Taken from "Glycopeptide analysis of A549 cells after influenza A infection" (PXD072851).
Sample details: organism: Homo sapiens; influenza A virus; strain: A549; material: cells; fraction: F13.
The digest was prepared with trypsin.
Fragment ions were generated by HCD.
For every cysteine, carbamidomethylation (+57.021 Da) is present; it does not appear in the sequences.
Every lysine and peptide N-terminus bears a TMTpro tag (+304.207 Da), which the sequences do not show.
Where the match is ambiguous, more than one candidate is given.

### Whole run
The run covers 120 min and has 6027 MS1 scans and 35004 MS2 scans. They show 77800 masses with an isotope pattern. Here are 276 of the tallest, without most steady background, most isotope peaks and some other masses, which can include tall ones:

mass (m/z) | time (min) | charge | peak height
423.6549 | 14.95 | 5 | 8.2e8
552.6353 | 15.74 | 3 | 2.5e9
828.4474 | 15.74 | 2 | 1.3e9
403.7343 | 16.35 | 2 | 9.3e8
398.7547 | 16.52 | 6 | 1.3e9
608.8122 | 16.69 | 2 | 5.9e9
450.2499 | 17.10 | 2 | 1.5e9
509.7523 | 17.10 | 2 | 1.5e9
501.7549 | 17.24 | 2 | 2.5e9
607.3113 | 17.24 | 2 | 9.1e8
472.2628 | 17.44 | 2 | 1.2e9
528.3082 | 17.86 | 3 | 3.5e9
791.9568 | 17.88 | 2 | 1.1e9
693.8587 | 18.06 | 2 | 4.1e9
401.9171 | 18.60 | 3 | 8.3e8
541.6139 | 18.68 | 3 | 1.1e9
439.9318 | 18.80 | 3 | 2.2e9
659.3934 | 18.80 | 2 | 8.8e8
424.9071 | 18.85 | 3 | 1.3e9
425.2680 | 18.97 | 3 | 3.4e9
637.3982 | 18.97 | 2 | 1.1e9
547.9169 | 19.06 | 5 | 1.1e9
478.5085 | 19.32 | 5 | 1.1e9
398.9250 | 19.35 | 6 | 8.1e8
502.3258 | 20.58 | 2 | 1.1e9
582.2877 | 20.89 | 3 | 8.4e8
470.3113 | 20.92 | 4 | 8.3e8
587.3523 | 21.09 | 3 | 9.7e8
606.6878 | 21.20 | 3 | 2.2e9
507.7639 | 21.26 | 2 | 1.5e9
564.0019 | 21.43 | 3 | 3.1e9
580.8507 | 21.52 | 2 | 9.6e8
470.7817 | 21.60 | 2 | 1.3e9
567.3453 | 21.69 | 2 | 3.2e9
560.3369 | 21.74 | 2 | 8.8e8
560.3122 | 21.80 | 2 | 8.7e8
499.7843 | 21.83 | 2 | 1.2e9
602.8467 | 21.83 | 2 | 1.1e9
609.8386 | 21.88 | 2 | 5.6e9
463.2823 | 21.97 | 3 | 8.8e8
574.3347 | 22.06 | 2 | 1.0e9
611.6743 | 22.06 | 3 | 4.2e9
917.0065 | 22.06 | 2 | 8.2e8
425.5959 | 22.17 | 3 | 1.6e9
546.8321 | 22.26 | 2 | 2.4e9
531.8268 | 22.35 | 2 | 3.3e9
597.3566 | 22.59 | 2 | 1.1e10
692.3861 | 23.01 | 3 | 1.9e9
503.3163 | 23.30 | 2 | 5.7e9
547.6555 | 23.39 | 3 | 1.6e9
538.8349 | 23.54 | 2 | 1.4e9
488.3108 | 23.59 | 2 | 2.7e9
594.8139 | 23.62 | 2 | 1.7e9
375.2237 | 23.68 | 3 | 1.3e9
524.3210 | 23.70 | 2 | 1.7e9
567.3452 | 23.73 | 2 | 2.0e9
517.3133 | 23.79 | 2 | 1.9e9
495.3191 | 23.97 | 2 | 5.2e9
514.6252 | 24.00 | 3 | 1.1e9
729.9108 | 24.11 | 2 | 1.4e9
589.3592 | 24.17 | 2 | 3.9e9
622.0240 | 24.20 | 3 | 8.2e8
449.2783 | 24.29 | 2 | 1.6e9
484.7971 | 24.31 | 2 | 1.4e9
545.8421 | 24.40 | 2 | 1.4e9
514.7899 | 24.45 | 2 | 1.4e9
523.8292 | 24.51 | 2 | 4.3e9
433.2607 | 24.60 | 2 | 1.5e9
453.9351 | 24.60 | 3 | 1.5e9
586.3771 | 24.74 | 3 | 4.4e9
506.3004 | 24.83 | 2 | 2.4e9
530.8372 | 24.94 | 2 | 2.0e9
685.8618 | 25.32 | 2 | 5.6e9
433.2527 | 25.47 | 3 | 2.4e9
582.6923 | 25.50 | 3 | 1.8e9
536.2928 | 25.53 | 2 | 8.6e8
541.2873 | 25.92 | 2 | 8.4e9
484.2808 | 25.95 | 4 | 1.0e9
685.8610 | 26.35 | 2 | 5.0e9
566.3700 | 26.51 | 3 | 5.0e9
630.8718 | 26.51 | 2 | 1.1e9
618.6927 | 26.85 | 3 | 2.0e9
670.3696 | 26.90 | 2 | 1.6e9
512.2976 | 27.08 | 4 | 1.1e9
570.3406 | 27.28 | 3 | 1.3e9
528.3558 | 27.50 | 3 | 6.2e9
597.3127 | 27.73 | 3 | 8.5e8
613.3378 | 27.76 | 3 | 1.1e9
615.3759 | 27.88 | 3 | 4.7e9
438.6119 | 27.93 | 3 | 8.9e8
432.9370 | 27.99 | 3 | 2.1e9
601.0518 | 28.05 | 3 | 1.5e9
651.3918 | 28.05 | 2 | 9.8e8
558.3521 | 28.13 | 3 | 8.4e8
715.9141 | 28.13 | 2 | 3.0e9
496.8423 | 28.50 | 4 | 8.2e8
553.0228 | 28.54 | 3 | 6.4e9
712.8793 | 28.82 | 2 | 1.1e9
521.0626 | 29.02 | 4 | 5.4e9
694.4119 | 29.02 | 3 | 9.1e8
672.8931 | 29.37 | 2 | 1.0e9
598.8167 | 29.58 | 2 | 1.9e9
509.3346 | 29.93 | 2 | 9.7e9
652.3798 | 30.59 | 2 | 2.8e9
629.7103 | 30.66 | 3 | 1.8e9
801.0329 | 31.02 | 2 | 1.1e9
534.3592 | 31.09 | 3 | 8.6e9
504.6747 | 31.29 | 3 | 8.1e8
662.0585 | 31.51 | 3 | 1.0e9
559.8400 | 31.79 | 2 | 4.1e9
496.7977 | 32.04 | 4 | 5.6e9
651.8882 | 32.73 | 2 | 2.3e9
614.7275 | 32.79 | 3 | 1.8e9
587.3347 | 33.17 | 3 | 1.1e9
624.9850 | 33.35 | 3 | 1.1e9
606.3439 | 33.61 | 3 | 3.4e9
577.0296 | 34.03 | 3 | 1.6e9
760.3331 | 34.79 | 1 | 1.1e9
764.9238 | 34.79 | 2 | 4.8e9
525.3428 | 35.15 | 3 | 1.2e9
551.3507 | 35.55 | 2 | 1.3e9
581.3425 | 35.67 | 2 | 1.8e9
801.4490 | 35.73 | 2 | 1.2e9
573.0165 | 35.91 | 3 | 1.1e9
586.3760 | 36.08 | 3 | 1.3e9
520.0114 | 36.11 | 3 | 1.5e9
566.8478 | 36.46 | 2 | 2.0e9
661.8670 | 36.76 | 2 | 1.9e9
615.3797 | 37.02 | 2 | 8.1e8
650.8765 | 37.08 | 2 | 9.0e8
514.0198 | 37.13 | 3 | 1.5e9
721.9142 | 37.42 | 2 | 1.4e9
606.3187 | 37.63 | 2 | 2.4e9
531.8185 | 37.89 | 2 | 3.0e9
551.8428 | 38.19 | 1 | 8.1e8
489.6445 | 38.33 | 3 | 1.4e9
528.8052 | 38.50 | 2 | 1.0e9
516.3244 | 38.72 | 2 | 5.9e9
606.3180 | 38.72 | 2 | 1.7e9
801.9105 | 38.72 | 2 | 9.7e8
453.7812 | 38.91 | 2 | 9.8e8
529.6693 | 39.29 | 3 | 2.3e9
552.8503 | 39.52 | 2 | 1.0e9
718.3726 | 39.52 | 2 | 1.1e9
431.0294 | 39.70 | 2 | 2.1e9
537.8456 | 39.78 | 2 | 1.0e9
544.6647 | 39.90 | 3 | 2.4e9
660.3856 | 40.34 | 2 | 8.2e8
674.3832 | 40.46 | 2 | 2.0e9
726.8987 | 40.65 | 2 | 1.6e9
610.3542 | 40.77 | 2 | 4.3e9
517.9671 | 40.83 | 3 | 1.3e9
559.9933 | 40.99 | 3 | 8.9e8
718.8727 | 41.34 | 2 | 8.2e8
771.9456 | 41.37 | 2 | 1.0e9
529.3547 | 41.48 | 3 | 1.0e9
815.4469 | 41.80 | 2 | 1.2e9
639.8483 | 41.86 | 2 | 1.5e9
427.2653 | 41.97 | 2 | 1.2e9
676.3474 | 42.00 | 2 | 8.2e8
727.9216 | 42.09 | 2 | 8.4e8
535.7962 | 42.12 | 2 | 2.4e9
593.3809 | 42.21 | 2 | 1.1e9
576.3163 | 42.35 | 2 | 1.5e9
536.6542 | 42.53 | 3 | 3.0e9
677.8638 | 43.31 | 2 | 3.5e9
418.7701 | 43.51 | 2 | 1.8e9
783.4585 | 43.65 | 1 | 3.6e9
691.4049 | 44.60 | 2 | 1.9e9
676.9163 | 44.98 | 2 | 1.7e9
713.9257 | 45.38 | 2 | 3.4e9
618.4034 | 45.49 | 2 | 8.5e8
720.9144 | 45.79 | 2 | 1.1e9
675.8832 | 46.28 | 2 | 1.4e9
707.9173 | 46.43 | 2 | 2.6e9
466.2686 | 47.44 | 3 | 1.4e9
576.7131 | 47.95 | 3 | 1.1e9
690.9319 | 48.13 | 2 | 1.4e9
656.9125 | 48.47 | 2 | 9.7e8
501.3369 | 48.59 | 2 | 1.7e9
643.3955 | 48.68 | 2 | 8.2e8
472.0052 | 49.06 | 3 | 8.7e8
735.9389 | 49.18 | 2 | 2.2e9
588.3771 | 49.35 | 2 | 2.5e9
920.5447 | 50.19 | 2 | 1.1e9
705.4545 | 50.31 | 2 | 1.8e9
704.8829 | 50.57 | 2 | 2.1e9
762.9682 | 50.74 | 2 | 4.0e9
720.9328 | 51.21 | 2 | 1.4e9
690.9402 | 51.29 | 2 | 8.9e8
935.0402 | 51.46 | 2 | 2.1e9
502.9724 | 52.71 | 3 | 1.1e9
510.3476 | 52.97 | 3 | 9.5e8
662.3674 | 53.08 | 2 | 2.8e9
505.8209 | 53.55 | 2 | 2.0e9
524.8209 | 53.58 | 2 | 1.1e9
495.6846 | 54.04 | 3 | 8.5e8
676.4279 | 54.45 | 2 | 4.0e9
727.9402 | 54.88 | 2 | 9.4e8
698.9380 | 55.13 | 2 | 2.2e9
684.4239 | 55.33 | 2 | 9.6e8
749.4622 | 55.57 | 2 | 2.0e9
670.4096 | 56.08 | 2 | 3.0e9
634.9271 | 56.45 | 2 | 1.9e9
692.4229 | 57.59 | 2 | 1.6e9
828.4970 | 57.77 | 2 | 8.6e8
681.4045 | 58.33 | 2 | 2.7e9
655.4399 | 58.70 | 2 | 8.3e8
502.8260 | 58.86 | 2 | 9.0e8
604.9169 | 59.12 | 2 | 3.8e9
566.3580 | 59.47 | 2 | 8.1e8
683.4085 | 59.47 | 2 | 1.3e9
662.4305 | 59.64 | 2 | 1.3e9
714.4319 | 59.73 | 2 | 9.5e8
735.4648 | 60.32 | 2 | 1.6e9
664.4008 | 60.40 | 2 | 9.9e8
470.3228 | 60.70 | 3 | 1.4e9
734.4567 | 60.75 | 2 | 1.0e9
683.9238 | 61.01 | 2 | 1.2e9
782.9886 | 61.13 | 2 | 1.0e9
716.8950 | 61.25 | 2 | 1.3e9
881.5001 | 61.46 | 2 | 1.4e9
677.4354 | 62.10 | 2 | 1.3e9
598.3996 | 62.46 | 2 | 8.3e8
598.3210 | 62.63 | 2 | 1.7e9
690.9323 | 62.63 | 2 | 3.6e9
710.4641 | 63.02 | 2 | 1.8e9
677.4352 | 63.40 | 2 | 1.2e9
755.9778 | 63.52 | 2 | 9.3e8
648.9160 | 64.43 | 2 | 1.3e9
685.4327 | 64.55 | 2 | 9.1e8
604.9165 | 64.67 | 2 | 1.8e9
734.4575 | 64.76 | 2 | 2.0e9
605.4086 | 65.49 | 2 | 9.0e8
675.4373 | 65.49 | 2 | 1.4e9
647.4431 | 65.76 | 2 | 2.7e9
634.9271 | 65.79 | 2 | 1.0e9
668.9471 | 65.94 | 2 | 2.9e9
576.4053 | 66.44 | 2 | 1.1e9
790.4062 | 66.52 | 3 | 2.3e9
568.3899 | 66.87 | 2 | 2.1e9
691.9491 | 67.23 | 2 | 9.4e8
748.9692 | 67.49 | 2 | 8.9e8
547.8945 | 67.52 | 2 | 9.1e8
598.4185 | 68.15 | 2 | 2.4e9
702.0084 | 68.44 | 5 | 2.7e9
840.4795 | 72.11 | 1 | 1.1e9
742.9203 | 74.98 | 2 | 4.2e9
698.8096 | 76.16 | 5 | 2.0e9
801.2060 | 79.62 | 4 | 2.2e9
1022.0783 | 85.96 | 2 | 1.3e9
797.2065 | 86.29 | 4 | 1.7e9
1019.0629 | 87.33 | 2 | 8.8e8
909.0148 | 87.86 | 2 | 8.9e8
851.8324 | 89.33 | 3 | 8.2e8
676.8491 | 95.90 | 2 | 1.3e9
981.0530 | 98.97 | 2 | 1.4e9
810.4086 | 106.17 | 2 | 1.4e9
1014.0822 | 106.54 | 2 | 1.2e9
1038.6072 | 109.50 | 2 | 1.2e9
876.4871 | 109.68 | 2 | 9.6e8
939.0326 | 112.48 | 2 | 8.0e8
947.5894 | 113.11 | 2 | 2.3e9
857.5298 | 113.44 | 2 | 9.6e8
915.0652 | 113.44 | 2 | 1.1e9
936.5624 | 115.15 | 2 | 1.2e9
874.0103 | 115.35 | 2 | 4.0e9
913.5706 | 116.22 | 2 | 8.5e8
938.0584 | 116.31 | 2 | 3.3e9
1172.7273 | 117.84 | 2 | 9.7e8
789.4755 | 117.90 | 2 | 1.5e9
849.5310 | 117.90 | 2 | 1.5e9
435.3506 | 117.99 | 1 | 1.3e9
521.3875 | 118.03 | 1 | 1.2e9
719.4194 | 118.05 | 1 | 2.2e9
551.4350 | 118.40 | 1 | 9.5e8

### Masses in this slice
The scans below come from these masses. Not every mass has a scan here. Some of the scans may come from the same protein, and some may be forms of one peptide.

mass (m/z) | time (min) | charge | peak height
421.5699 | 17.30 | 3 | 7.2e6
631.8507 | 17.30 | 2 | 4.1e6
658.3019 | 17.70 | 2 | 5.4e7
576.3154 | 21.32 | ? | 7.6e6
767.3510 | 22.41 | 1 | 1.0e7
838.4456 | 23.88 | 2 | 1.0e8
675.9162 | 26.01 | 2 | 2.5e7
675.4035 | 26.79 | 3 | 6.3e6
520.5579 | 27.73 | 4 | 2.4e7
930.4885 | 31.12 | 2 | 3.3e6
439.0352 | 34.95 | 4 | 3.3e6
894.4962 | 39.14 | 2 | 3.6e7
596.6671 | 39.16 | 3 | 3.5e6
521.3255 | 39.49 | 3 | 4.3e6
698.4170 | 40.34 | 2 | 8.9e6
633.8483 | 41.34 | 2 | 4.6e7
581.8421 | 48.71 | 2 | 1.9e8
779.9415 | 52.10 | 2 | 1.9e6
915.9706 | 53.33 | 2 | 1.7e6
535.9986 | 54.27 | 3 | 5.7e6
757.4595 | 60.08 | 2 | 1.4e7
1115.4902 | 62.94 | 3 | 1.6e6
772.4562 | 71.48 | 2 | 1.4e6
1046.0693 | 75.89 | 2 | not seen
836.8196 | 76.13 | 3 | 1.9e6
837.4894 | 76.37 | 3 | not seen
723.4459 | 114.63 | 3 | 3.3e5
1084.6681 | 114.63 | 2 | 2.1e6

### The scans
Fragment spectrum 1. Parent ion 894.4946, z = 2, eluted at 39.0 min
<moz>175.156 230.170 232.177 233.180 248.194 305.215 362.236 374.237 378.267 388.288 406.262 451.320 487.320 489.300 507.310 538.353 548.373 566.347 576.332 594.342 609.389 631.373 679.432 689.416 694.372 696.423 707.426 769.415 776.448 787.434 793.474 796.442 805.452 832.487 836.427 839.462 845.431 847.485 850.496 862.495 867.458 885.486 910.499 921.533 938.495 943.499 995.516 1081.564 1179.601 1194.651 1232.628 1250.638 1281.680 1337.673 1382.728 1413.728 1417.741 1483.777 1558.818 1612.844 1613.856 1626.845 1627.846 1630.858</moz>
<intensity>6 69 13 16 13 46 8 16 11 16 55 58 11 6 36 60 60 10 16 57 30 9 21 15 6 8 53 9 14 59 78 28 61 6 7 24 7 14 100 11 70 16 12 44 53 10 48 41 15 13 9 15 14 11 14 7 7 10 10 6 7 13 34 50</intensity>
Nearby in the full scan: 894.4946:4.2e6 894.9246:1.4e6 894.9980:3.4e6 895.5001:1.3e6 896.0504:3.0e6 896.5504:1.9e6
Candidate sequences:
  TTSLCAGPSASK	99%
Fragment ions: 305.215: intact tag | 378.267: a1 | 406.262: b1 | 451.320: y1 | 489.300: b2-H2O | 507.310: b2 | 538.353: y2 | 566.347: a3 | 576.332: b3-H2O | 594.342: b3 | 609.389: y3 | 679.432: a4 | 689.416: b4-H2O | 696.423: y4 | 707.426: b4 | 776.448: y5-NH3 | 793.474: y5 | 832.487: y6-H2O | 839.462: a5 | 850.496: y6 | 867.458: b5 | 885.486: precursor-H2O++ | 910.499: a6 | 921.533: y7 | 938.495: b6 | 995.516: b7 | 1081.564: y8 | 1179.601: b9 | 1194.651: y9 | 1232.628: b10-H2O | 1250.638: b10 | 1281.680: y10 | 1337.673: b11 | 1382.728: y11

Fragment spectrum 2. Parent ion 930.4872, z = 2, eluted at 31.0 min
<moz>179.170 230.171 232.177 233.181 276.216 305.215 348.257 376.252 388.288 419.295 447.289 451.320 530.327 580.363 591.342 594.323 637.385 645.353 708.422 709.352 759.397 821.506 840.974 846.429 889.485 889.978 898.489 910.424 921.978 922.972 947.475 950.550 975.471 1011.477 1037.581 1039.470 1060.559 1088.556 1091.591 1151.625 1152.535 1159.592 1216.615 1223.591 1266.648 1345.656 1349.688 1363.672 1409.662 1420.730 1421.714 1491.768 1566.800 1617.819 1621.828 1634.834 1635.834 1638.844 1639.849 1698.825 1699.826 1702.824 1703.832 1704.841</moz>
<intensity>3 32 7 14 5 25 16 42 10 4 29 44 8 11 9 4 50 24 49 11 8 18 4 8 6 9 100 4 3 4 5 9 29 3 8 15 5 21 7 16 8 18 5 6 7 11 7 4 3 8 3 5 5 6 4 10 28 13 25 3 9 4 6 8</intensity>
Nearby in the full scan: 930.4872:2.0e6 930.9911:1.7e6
Candidate sequences:
  AAM[Oxidation]DNSEIAGEK	99%
Fragment ions: 305.215: intact tag | 348.257: a1 | 376.252: b1 | 419.295: a2 | 447.289: b2 | 451.320: y1 | 530.327: b3-CH4SO | 580.363: y2 | 594.323: b3 | 637.385: y3 | 645.353: b4-CH4SO | 708.422: y4 | 709.352: b4 | 759.397: b5-CH4SO | 821.506: y5 | 846.429: b6-CH4SO | 898.489: precursor-CH4SO++ | 910.424: b6 | 921.978: precursor-NH3++ | 950.550: y6 | 975.471: b7-CH4SO | 1011.477: a7 | 1037.581: y7 | 1039.470: b7 | 1088.556: b8-CH4SO | 1151.625: y8 | 1159.592: b9-CH4SO | 1216.615: b10-CH4SO | 1223.591: b9 | 1266.648: y9 | 1345.656: b11-CH4SO | 1349.688: y10-CH4SO | 1409.662: b11 | 1420.730: y11-CH4SO

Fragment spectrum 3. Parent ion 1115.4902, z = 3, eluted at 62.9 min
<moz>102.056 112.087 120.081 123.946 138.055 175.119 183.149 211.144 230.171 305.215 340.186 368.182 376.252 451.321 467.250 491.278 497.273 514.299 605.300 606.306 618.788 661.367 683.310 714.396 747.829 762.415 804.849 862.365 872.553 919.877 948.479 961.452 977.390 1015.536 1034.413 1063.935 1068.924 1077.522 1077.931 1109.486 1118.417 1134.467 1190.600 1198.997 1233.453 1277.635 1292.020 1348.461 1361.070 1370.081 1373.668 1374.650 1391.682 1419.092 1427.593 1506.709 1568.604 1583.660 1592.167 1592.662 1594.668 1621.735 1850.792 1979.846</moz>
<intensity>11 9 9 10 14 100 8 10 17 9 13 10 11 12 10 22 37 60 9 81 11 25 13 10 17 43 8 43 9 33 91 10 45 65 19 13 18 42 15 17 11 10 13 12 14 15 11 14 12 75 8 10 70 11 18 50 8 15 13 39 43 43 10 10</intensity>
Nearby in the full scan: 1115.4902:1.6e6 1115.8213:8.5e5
Candidate sequences:
  ADDSREEEEENDDDNSLEGETFPLER	99%
Fragment ions: 102.056: immonium E | 112.087: immonium R-NH3 | 120.081: immonium F | 175.119: y1 | 183.149: int PL-CO | 211.144: int PL | 305.215: intact tag | 340.186: int PLE | 376.252: b1 | 491.278: b2 | 497.273: y4-NH3 | 514.299: y4 | 606.306: b3 | 618.788: b8++ | 661.367: y5 | 683.310: b9++ | 747.829: b10++ | 762.415: y6 | 804.849: b11++ | 862.365: b12++ | 919.877: b13++ | 948.479: y8 | 961.452: b6-NH3 | 977.390: b14++ | 1034.413: b15++ | 1068.924: b16-H2O++ | 1077.522: y9 | 1077.931: b16++ | 1109.486: precursor-H2O+++ | 1134.467: b17++ | 1190.600: y10 | 1198.997: b18++ | 1277.635: y11 | 1292.020: b20++ | 1361.070: y23-H2O++ | 1370.081: y23++ | 1373.668: y12-H2O | 1374.650: y12-NH3 | 1391.682: y12 | 1419.092: y24-NH3++ | 1427.593: y24++ | 1506.709: y13 | 1621.735: y14 | 1850.792: y16 | 1979.846: y17

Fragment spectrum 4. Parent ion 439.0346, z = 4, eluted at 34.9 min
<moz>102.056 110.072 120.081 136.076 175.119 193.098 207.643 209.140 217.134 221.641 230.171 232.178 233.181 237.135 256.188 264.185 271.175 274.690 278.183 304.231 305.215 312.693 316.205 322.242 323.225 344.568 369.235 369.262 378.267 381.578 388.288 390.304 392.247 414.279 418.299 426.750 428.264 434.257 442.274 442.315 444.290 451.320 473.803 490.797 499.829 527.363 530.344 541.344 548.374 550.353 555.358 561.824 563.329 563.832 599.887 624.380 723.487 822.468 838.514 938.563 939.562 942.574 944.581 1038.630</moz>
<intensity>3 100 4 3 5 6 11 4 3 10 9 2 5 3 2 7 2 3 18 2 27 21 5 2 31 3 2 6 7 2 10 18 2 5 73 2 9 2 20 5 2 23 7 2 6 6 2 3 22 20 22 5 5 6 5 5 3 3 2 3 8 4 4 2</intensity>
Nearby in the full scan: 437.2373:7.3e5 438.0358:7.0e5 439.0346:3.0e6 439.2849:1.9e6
Candidate sequences:
  IHVTDKK	99%
Fragment ions: 110.072: immonium H | 209.140: int HV-CO | 237.135: int HV | 278.183: b2++ | 305.215: intact tag | 369.235: b4-H2O++ | 390.304: a1 | 418.299: b1 | 426.750: b5-H2O++ | 442.315: y2++ | 451.320: y1 | 499.829: y3++ | 527.363: a2 | 541.344: y4-H2O++ | 550.353: y4++ | 555.358: b2 | 599.887: y5++

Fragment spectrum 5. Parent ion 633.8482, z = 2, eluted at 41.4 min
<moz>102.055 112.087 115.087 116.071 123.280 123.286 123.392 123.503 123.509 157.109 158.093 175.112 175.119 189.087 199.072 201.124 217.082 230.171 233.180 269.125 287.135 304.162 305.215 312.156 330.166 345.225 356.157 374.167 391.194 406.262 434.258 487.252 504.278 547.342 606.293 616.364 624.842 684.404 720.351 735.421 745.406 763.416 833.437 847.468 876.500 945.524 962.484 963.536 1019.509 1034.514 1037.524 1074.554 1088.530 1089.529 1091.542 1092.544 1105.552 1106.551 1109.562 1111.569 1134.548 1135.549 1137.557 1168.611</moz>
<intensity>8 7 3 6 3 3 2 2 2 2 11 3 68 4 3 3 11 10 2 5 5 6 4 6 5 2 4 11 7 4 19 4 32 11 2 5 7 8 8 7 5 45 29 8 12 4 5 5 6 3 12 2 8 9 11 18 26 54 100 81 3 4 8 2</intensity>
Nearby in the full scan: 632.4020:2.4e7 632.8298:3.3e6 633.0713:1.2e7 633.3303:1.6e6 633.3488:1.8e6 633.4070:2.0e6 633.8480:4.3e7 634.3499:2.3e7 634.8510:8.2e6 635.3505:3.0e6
Candidate sequences:
  ELSEISER	99%
Fragment ions: 102.055: immonium E | 112.087: immonium R-NH3 | 157.109: y1-H2O | 158.093: y1-NH3 | 175.119: y1 | 287.135: y2-NH3 | 304.162: y2 | 305.215: intact tag | 312.156: int LSE-H2O | 330.166: int LSE | 374.167: y3-NH3 | 391.194: y3 | 406.262: a1 | 434.258: b1 | 487.252: y4-NH3 | 504.278: y4 | 547.342: b2 | 616.364: b3-H2O | 624.842: precursor-H2O++ | 720.351: y6 | 735.421: a4 | 745.406: b4-H2O | 763.416: b4 | 833.437: y7 | 876.500: b5 | 945.524: b6-H2O | 963.536: b6

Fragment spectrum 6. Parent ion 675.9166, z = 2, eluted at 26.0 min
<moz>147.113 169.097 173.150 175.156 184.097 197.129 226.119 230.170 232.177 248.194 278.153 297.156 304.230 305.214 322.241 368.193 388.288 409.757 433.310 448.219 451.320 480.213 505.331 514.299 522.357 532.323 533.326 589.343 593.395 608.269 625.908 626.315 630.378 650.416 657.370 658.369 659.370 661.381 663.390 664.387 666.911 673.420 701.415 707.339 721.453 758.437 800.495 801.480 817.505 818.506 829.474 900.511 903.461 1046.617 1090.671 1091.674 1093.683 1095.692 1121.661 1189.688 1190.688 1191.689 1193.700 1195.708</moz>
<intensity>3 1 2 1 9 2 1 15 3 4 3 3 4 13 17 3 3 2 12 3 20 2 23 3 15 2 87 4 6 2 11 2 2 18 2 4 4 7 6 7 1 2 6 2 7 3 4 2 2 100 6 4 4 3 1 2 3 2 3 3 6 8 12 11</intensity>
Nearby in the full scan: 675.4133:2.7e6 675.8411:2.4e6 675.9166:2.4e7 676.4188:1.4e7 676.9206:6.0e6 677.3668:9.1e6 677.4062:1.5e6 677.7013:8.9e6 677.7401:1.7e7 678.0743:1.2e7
Candidate sequences:
  DIPQAAK	98%
Fragment ions: 226.119: int PQ | 297.156: int PQA | 305.214: intact tag | 368.193: int PQAA | 409.757: y5++ | 433.310: y1-H2O | 451.320: y1 | 505.331: a2 | 522.357: y2 | 533.326: b2 | 593.395: y3 | 630.378: b3 | 666.911: precursor-H2O++ | 721.453: y4 | 758.437: b4 | 801.480: y5-NH3 | 818.506: y5 | 829.474: b5 | 900.511: b6

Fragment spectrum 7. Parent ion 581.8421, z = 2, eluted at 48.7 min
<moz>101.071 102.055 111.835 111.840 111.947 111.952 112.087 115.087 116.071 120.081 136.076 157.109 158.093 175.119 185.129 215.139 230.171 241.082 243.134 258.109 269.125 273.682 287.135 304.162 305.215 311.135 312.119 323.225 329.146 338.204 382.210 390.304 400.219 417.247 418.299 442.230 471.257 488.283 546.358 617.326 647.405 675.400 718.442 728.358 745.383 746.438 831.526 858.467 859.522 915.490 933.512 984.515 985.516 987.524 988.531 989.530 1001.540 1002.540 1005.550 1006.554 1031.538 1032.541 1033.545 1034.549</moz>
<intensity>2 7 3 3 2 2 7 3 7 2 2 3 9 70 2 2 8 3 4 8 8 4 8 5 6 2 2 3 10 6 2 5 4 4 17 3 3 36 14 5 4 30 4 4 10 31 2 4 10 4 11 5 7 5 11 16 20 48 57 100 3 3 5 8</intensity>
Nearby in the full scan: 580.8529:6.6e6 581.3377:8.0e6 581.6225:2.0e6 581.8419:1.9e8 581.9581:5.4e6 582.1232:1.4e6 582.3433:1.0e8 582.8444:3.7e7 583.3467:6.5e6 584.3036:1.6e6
Candidate sequences:
  LQEALER	99%
Fragment ions: 101.071: immonium Q | 102.055: immonium E | 112.087: immonium R-NH3 | 157.109: y1-H2O | 158.093: y1-NH3 | 175.119: y1 | 287.135: y2-NH3 | 304.162: y2 | 305.215: intact tag | 311.135: int QEA-H2O | 329.146: int QEA | 390.304: a1 | 400.219: y3-NH3 | 417.247: y3 | 418.299: b1 | 442.230: int QEAL | 471.257: y4-NH3 | 488.283: y4 | 546.358: b2 | 617.326: y5 | 647.405: a3 | 675.400: b3 | 718.442: a4 | 728.358: y6-NH3 | 745.383: y6 | 746.438: b4 | 831.526: a5 | 859.522: b5

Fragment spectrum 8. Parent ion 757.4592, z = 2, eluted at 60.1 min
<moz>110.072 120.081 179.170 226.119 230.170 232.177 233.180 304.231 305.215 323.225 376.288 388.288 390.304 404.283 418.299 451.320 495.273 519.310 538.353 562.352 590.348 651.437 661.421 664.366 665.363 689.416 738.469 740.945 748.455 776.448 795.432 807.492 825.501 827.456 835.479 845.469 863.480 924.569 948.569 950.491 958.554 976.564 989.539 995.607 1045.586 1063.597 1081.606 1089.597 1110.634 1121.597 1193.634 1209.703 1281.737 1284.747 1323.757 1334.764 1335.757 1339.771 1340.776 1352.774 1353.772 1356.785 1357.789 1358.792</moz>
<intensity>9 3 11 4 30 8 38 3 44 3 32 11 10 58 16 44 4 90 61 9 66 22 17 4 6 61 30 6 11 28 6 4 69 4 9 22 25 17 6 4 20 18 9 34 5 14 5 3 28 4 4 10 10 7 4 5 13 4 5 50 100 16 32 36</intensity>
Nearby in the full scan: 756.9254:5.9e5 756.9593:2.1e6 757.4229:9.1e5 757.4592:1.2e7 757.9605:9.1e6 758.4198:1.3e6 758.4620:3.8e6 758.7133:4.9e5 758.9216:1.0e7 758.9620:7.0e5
Candidate sequences:
  VDAVSSLSK	99%
Fragment ions: 305.215: intact tag | 376.288: a1 | 404.283: b1 | 451.320: y1 | 519.310: b2 | 538.353: y2 | 562.352: a3 | 590.348: b3 | 651.437: y3 | 661.421: a4 | 689.416: b4 | 738.469: y4 | 748.455: precursor-H2O++ | 776.448: b5 | 807.492: y5-H2O | 825.501: y5 | 845.469: b6-H2O | 863.480: b6 | 924.569: y6 | 948.569: a7 | 958.554: b7-H2O | 976.564: b7 | 995.607: y7 | 1045.586: b8-H2O | 1063.597: b8 | 1110.634: y8

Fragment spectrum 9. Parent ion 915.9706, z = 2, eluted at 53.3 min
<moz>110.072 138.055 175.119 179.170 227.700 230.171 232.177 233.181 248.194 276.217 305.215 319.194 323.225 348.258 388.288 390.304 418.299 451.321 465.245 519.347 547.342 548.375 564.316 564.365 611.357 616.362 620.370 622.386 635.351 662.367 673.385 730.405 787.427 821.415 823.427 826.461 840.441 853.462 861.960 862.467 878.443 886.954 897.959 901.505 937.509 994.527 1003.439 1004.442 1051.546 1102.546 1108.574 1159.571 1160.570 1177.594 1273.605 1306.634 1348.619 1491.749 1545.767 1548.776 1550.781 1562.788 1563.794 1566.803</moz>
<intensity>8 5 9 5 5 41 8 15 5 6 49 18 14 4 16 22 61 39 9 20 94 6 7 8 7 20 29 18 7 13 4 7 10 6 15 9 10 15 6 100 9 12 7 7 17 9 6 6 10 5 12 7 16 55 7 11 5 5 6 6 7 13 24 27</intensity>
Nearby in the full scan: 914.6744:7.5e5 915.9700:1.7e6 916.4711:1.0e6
Candidate sequences: no peptide assigned

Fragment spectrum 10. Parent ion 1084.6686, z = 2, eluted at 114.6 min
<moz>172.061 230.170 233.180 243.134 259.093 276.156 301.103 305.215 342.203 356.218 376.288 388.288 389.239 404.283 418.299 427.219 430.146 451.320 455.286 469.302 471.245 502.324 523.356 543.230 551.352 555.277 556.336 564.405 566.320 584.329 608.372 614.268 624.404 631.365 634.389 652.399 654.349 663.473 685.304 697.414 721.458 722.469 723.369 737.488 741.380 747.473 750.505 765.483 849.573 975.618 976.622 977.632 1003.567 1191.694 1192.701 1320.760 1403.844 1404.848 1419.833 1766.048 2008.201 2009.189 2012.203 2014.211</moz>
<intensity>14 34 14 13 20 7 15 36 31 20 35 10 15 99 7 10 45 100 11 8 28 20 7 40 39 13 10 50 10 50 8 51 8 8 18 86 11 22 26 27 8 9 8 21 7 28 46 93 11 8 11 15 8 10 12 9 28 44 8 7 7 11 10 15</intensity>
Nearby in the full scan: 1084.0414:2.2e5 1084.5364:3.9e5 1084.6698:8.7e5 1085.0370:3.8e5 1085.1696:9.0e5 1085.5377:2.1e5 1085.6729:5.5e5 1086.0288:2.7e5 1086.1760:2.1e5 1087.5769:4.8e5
Candidate sequences:
  VFTLPLTDQVSVIK	99%
Fragment ions: 305.215: intact tag | 376.288: a1 | 404.283: b1 | 427.219: int PLTD | 451.320: y1 | 523.356: a2 | 551.352: b2 | 555.277: int PLTDQ | 564.405: y2 | 624.404: a3 | 634.389: b3-H2O | 652.399: b3 | 654.349: int PLTDQV | 663.473: y3 | 737.488: a4 | 747.473: b4-H2O | 750.505: y4 | 765.483: b4 | 849.573: y5 | 975.618: b6 | 977.632: y6 | 1191.694: b8 | 1192.701: b8 13C | 1403.844: y10 | 1404.848: y10 13C

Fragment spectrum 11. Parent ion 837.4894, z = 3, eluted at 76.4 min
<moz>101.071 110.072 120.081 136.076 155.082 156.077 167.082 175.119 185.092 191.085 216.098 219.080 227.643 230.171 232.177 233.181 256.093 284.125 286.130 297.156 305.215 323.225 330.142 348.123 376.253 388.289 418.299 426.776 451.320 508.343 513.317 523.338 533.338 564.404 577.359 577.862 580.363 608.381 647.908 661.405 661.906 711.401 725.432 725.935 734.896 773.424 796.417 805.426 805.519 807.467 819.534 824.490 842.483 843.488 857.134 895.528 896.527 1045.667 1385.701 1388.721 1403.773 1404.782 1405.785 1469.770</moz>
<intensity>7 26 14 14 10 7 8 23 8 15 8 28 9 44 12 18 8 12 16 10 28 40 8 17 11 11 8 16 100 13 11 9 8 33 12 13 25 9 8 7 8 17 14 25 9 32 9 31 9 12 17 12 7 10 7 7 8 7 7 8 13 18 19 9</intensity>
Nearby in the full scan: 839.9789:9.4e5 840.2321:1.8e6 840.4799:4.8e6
Candidate sequences:
  KDLSTPAQYALMEK isolated at M+3	99%
Fragment ions: 101.071: immonium Q | 136.076: immonium Y | 297.156: int PAQ | 305.215: intact tag | 426.776: b2++ | 451.320: y1 | 577.359: b5++ | 577.862: b5++ 13C | 580.363: y2 | 661.405: b7++ | 661.906: b7++ 13C | 711.401: y3 | 725.432: b8++ | 725.935: b8++ 13C | 807.467: y4-NH3 | 824.490: y4 | 842.483: b10++ | 895.528: y5 | 896.527: y5 13C

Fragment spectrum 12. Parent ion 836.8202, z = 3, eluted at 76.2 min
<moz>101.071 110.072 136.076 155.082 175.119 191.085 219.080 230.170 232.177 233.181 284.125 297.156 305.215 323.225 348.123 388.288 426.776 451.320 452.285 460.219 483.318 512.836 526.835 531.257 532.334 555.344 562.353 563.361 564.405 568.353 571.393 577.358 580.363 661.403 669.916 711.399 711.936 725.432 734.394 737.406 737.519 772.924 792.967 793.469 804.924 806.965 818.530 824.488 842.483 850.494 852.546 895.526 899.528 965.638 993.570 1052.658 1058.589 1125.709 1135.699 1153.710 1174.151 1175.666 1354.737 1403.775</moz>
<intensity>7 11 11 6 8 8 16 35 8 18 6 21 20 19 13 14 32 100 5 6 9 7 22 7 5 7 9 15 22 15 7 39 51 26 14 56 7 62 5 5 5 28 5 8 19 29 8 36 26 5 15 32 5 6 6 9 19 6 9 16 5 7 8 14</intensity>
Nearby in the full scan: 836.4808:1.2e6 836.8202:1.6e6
Candidate sequences:
  KDLSTPAQYALMEK isolated at M+1	99%
Fragment ions: 101.071: immonium Q | 136.076: immonium Y | 297.156: int PAQ | 305.215: intact tag | 426.776: b2++ | 451.320: y1 | 460.219: int PAQY | 483.318: b3++ | 526.835: b4++ | 531.257: int PAQYA | 562.353: y2-H2O | 563.361: y2-H2O 13C | 568.353: b5-H2O++ | 577.358: b5++ | 580.363: y2 | 661.403: b7++ | 711.399: y3 | 725.432: b8++ | 737.519: b1 | 806.965: b9++ | 824.488: y4 | 842.483: b10++ | 852.546: b2 | 895.526: y5 | 965.638: b3 | 1052.658: b4 | 1058.589: y6 | 1125.709: a5 | 1135.699: b5-H2O | 1153.710: b5 | 1354.737: y9

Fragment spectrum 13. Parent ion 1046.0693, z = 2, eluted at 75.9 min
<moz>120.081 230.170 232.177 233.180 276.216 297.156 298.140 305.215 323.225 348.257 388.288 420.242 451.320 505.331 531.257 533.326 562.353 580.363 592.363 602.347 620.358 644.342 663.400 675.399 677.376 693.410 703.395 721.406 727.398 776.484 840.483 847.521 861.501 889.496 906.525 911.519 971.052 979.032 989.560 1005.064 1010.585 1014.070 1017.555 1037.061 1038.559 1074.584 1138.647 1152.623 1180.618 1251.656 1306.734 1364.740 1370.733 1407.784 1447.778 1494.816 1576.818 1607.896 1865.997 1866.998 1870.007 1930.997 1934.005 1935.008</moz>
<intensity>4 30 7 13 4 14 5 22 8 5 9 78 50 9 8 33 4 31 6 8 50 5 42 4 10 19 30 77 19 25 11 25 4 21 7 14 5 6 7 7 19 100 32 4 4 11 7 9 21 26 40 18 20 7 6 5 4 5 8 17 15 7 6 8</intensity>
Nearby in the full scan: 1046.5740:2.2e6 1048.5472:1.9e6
Candidate sequences:
  DLSTPAQYALM[Oxidation]EK	99%
Fragment ions: 297.156: int PAQ | 305.215: intact tag | 420.242: b1 | 451.320: y1 | 505.331: a2 | 531.257: int PAQYA | 533.326: b2 | 562.353: y2-H2O | 580.363: y2 | 592.363: a3 | 602.347: b3-H2O | 620.358: b3 | 644.342: int PAQYAL | 663.400: y3-CH4SO | 693.410: a4 | 703.395: b4-H2O | 721.406: b4 | 727.398: y3 | 776.484: y4-CH4SO | 840.483: y4 | 847.521: y5-CH4SO | 861.501: a6 | 889.496: b6 | 911.519: y5 | 989.560: a7 | 1010.585: y6-CH4SO | 1014.070: precursor-CH4SO++ | 1017.555: b7 | 1037.061: precursor-H2O++ | 1074.584: y6 | 1138.647: y7-CH4SO | 1152.623: a8 | 1180.618: b8 | 1251.656: b9 | 1306.734: y9-CH4SO | 1364.740: b10 | 1370.733: y9 | 1407.784: y10-CH4SO | 1447.778: b11-CH4SO | 1494.816: y11-CH4SO | 1576.818: b12-CH4SO | 1607.896: y12-CH4SO

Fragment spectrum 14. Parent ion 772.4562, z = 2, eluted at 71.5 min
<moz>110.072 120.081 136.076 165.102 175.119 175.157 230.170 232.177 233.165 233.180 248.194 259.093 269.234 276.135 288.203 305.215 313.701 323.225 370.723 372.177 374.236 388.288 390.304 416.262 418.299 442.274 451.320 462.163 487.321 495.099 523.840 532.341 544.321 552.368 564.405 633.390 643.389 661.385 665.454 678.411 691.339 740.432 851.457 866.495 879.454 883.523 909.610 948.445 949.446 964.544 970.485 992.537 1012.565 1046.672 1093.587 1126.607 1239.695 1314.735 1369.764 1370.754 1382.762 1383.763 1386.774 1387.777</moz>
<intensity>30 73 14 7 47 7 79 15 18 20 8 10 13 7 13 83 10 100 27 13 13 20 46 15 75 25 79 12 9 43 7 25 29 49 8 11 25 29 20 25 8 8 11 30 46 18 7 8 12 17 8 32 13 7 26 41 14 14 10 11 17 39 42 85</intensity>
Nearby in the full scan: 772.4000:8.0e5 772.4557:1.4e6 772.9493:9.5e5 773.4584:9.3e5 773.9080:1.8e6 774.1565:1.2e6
Candidate sequences:
  INEW[Dioxidation]LTK	90%
Fragment ions: 305.215: intact tag | 390.304: a1 | 418.299: b1 | 451.320: y1 | 462.163: int NEW[Dioxidation] | 532.341: b2 | 552.368: y2 | 633.390: a3 | 661.385: b3 | 665.454: y3 | 851.457: a4 | 866.495: y4-NH3 | 879.454: b4 | 883.523: y4 | 964.544: a5 | 992.537: b5 | 1012.565: y5 | 1093.587: b6 | 1126.607: y6

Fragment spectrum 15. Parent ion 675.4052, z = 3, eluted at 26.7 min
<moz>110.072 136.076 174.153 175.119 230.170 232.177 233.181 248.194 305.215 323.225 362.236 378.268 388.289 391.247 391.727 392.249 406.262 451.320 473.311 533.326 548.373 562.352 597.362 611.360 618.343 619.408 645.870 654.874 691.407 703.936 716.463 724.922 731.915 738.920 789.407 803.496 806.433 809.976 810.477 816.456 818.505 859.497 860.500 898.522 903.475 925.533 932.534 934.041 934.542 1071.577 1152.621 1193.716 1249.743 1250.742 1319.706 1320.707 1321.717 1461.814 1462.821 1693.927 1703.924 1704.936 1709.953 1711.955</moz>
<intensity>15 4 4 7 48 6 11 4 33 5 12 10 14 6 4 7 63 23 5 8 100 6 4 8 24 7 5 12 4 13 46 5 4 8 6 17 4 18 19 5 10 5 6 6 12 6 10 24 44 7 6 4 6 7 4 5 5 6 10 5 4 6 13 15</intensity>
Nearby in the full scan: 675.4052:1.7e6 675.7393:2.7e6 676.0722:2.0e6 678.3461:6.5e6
Candidate sequences:
  TPDGNKSPAPK	99%
Fragment ions: 305.215: intact tag | 378.268: a1 | 406.262: b1 | 451.320: y1 | 548.373: y2 | 611.360: b6++ | 618.343: b3 | 619.408: y3 | 645.870: b7-H2O++ | 654.874: b7++ | 691.407: int GNKS | 703.936: y8++ | 716.463: y4 | 738.920: b9++ | 789.407: b5 | 803.496: y5 | 809.976: y10++ | 810.477: y10++ 13C | 816.456: int PDGNK

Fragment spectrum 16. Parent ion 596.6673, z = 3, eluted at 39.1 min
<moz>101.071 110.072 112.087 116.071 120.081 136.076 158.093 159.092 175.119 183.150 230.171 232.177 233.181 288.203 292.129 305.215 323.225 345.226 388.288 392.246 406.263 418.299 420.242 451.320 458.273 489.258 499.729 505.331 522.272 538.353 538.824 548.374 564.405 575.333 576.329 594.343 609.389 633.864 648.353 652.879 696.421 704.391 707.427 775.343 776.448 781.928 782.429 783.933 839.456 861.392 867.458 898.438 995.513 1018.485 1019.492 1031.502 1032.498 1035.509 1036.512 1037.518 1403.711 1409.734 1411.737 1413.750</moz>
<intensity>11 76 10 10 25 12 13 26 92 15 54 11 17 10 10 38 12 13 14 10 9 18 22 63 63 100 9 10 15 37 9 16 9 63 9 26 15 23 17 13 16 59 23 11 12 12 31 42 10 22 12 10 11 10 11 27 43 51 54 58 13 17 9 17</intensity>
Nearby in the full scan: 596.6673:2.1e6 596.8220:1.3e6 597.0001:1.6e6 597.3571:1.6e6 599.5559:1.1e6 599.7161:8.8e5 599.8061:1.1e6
The same neutral mass as scan 1, at another charge and at about the same time. Shared peaks include that scan's b3, b4, b5, b7, y1, y2, y3 and y4.
Candidate sequences:
  TTSLCAGPSASK	90%
Fragment ions: 305.215: intact tag | 406.263: b1 | 451.320: y1 | 538.353: y2 | 576.329: b3-H2O | 594.343: b3 | 609.389: y3 | 696.421: y4 | 707.427: b4 | 776.448: y5-NH3 | 867.458: b5 | 995.513: b7

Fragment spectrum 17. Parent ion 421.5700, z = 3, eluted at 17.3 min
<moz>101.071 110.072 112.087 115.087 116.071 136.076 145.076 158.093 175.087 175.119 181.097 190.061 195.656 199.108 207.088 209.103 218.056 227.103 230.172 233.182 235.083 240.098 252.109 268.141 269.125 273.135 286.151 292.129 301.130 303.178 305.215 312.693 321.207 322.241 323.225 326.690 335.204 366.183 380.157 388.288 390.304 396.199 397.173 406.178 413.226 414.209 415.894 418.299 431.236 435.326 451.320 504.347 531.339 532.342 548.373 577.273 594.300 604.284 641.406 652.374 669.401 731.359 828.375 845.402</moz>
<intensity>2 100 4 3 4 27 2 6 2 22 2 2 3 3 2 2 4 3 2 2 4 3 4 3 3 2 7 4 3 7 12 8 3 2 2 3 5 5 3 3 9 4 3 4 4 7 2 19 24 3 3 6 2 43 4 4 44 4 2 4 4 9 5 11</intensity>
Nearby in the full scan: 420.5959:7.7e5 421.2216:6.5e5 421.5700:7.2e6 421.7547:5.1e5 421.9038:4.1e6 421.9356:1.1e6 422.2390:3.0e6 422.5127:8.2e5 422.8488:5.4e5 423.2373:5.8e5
Candidate sequences:
  INHYQQR	99%
Fragment ions: 101.071: immonium Q | 110.072: immonium H | 112.087: immonium R-NH3 | 136.076: immonium Y | 158.093: y1-NH3 | 175.119: y1 | 252.109: int NH | 273.135: int HY-CO | 286.151: y2-NH3 | 292.129: int YQ | 301.130: int HY | 303.178: y2 | 305.215: intact tag | 326.690: b3-NH3++ | 335.204: b3++ | 366.183: y5++ | 390.304: a1 | 413.226: y3-H2O | 414.209: y3-NH3 | 415.894: precursor-NH3+++ | 418.299: b1 | 431.236: y3 | 504.347: a2 | 532.342: b2 | 577.273: y4-NH3 | 594.300: y4 | 641.406: a3 | 652.374: b3-NH3 | 669.401: b3 | 731.359: y5 | 828.375: y6-NH3 | 845.402: y6

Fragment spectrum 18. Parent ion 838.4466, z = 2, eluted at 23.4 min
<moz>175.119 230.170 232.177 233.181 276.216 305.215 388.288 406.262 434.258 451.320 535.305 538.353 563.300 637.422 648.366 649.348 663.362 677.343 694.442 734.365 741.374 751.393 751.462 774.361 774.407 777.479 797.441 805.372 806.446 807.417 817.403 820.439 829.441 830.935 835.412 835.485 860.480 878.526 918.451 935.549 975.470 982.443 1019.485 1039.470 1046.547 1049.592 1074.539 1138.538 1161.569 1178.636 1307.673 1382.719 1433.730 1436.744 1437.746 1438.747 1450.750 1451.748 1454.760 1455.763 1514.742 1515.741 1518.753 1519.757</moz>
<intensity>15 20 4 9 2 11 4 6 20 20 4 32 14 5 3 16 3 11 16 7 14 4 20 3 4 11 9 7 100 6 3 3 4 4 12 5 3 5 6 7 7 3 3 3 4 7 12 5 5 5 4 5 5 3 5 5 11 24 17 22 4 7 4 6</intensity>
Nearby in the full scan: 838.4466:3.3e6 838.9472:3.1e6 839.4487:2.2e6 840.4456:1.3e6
Candidate sequences:
  EENGTM[Oxidation]GVSK	99%
Fragment ions: 305.215: intact tag | 406.262: a1 | 434.258: b1 | 451.320: y1 | 535.305: a2 | 538.353: y2 | 563.300: b2 | 637.422: y3 | 649.348: a3 | 677.343: b3 | 694.442: y4 | 734.365: b4 | 777.479: y5-CH4SO | 806.446: precursor-CH4SO++ | 807.417: a5 | 817.403: b5-H2O | 829.441: precursor-H2O++ | 835.412: b5 | 878.526: y6-CH4SO | 918.451: b6-CH4SO | 935.549: y7-CH4SO | 975.470: b7-CH4SO | 982.443: b6 | 1039.470: b7 | 1049.592: y8-CH4SO | 1074.539: b8-CH4SO | 1138.538: b8 | 1161.569: b9-CH4SO | 1178.636: y9-CH4SO

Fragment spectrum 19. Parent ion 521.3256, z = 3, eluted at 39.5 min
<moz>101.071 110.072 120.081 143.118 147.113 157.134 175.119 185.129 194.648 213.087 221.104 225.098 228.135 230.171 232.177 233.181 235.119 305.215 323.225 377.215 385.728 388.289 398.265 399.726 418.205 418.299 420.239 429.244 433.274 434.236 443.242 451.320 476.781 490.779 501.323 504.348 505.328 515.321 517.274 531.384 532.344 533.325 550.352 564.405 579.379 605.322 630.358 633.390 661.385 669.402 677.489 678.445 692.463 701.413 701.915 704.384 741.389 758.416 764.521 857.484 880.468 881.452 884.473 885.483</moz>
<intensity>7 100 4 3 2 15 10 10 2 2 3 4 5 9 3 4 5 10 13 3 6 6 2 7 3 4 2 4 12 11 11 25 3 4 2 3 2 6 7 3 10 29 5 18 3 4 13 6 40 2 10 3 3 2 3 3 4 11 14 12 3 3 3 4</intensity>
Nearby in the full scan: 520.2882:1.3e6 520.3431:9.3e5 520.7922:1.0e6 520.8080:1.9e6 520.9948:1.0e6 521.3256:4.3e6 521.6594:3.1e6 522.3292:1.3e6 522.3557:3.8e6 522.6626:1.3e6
Candidate sequences:
  QVEHVTIK	98%
Fragment ions: 101.071: immonium Q | 110.072: immonium H | 305.215: intact tag | 399.726: b4++ | 433.274: b1 | 451.320: y1 | 490.779: b6-H2O++ | 504.348: a2 | 515.321: precursor-H2O+++ | 532.344: b2 | 564.405: y2 | 633.390: a3 | 661.385: b3 | 764.521: y4

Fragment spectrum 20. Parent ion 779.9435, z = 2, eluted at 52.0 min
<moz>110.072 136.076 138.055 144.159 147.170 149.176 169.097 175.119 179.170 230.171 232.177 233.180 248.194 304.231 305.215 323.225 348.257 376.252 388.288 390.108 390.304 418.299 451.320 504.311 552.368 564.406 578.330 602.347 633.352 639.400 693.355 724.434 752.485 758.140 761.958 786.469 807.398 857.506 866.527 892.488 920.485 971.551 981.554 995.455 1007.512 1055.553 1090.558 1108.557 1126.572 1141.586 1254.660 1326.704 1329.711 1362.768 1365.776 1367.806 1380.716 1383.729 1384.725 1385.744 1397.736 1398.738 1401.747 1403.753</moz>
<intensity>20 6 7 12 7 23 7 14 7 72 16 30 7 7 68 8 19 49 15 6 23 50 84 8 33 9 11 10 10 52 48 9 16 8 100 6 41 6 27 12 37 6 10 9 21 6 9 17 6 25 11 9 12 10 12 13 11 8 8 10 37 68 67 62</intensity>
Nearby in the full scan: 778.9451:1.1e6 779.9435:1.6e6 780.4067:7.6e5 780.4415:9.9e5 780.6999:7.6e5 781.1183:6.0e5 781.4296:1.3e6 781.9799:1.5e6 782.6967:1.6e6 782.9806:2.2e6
Candidate sequences:
  LCDNLSTK	99%
Fragment ions: 305.215: intact tag | 390.108: int CDN | 390.304: a1 | 418.299: b1 | 451.320: y1 | 552.368: y2 | 578.330: b2 | 639.400: y3 | 693.355: b3 | 752.485: y4 | 807.398: b4 | 866.527: y5 | 892.488: a5 | 920.485: b5 | 981.554: y6 | 1007.512: b6 | 1090.558: b7-H2O | 1108.557: b7 | 1141.586: y7

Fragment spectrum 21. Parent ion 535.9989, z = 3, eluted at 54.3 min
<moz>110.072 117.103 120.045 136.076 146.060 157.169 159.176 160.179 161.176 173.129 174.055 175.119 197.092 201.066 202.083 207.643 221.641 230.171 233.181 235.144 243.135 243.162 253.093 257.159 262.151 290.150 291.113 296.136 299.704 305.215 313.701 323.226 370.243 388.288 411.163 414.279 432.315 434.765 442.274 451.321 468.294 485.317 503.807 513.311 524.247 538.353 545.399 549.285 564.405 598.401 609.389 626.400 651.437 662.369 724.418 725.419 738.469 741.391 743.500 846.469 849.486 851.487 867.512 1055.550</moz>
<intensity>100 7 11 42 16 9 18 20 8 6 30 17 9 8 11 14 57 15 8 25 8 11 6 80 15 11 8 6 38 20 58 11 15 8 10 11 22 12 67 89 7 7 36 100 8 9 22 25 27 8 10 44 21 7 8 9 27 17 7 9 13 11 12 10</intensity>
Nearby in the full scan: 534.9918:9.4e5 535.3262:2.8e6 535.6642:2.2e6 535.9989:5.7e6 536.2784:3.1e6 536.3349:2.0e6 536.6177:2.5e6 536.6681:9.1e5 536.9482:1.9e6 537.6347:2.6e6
Candidate sequences:
  HALLESSLK	99%
Fragment ions: 110.072: immonium H | 221.641: b1++ | 243.135: int LE | 257.159: b2++ | 305.215: intact tag | 313.701: b3++ | 370.243: b4++ | 414.279: a1 | 434.765: b5++ | 442.274: b1 | 451.321: y1 | 485.317: a2 | 513.311: b2 | 564.405: y2 | 598.401: a3 | 626.400: b3 | 651.437: y3 | 738.469: y4 | 867.512: y5

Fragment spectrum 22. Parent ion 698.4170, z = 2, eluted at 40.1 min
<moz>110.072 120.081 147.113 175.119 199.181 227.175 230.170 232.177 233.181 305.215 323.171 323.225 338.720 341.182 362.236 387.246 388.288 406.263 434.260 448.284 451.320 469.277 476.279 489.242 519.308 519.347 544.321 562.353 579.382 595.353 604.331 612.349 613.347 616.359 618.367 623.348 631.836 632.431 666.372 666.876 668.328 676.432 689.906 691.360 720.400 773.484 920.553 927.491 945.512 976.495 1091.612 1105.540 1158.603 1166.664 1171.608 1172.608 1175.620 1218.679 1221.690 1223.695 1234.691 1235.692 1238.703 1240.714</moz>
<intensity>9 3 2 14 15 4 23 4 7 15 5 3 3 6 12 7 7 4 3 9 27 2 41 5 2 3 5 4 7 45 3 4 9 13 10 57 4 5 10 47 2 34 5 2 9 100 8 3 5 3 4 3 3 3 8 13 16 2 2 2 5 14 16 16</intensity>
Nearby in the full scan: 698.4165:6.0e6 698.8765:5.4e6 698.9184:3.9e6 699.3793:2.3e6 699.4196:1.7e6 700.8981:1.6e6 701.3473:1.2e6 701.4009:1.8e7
Candidate sequences:
  GNFPPQK	99%
Fragment ions: 120.081: immonium F | 305.215: intact tag | 323.171: int PPQ | 362.236: b1 | 387.246: y4++ | 448.284: a2 | 451.320: y1 | 476.279: b2 | 562.353: y2-NH3 | 579.382: y2 | 595.353: a3 | 623.348: b3 | 676.432: y3 | 689.906: precursor-NH3++ | 720.400: b4 | 773.484: y4 | 920.553: y5 | 945.512: b6

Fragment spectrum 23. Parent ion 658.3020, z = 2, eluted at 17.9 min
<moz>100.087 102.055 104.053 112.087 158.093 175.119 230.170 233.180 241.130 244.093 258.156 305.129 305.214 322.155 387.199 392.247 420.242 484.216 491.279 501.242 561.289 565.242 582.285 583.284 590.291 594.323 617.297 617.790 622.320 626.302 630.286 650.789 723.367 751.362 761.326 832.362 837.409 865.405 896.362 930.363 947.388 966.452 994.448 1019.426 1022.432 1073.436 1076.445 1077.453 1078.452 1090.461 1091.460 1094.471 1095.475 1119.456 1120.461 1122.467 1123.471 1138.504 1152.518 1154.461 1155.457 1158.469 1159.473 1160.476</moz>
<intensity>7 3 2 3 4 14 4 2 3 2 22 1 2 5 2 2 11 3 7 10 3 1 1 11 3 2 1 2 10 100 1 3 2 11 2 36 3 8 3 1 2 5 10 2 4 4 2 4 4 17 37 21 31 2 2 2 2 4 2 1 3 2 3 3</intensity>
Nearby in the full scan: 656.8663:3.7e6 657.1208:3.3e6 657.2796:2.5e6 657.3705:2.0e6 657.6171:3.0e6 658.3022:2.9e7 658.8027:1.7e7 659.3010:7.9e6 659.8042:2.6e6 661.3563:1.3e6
Candidate sequences:
  DAMENEM[Oxidation]R	99%
Fragment ions: 102.055: immonium E | 104.053: immonium M | 112.087: immonium R-NH3 | 158.093: y1-NH3 | 175.119: y1 | 258.156: y2-CH4SO | 305.129: y2-NH3 | 305.214: intact tag | 322.155: y2 | 387.199: y3-CH4SO | 392.247: a1 | 420.242: b1 | 491.279: b2 | 501.242: y4-CH4SO | 565.242: y4 | 594.323: a3 | 622.320: b3 | 626.302: precursor-CH4SO++ | 630.286: y5-CH4SO | 723.367: a4 | 751.362: b4 | 761.326: y6-CH4SO | 832.362: y7-CH4SO | 837.409: a5 | 865.405: b5 | 896.362: y7 | 966.452: a6 | 994.448: b6 | 1123.471: b7-H2O

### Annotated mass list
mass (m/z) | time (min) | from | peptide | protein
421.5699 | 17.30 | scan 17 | INHYQQR | DAAM1
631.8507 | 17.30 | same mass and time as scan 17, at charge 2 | INHYQQR | DAAM1
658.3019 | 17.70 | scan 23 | DAMENEM[Oxidation]R | IMMT
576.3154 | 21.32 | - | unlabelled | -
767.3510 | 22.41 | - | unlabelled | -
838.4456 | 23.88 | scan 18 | EENGTM[Oxidation]GVSK | THOC2
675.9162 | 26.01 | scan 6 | DIPQAAK | DAAM1
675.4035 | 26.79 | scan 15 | TPDGNKSPAPK | CALD1
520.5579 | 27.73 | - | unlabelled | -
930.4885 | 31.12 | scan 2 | AAM[Oxidation]DNSEIAGEK | IMMT
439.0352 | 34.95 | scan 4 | IHVTDKK | STRIP1
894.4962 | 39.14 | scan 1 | TTSLCAGPSASK | SLC4A1AP
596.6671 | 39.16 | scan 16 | TTSLCAGPSASK | SLC4A1AP
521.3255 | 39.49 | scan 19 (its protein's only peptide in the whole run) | QVEHVTIK | EPM2A (rests on one peptide)
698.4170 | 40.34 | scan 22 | GNFPPQK | UTP18
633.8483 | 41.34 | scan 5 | ELSEISER | SLC4A1AP
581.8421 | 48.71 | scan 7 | LQEALER | CALD1 (or a close relative)
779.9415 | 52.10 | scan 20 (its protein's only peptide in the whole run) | LCDNLSTK | GC (rests on one peptide)
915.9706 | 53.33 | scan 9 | unlabelled | -
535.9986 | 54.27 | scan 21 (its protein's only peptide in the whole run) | HALLESSLK | AREL1 (rests on one peptide)
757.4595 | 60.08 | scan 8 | VDAVSSLSK | RTN3
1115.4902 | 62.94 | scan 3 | ADDSREEEEENDDDNSLEGETFPLER | STRIP1
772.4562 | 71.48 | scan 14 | INEW[Dioxidation]LTK | CALD1
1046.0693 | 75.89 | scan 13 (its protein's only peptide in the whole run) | DLSTPAQYALM[Oxidation]EK | RAB34 (rests on one peptide)
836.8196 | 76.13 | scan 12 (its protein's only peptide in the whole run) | KDLSTPAQYALMEK isolated at M+1 | RAB34 (rests on one peptide)
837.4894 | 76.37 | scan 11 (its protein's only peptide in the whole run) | KDLSTPAQYALMEK isolated at M+3 | RAB34 (rests on one peptide)
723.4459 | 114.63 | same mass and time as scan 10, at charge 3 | VFTLPLTDQVSVIK | SF3A1
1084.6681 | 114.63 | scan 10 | VFTLPLTDQVSVIK | SF3A1

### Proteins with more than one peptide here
- Scans 1, 5 and 16: 2 peptides of Kanadaptin (SLC4A1AP, Q9BWU0). These scans cover residues 458-465 and 672-683 of its 742 residues.
- Scans 2 and 23: 2 peptides of MICOS complex subunit MIC60 (IMMT, Q16891). These scans cover residues 258-269 and 473-480 of its 758 residues.
- Scans 3 and 4: 2 peptides of Striatin-interacting protein 1 (STRIP1, Q5VSL9). These scans cover residues 107-113 and 375-400 of its 837 residues.
- Scans 6 and 17: 2 peptides of Disheveled-associated activator of morphogenesis 1 (DAAM1, Q9Y4D1). These scans cover residues 767-773 and 880-886 of its 1078 residues.
- Scans 7, 14 and 15: 3 peptides of Caldesmon (CALD1, Q05682). These scans cover residues 111-117 and 746-763 of its 793 residues. 1 of the peptides could also come from a close relative.
- Scans 11, 12 and 13: 2 peptides of Ras-related protein Rab-34 (RAB34, Q9BZG1). These scans cover residues 168-181 of its 259 residues.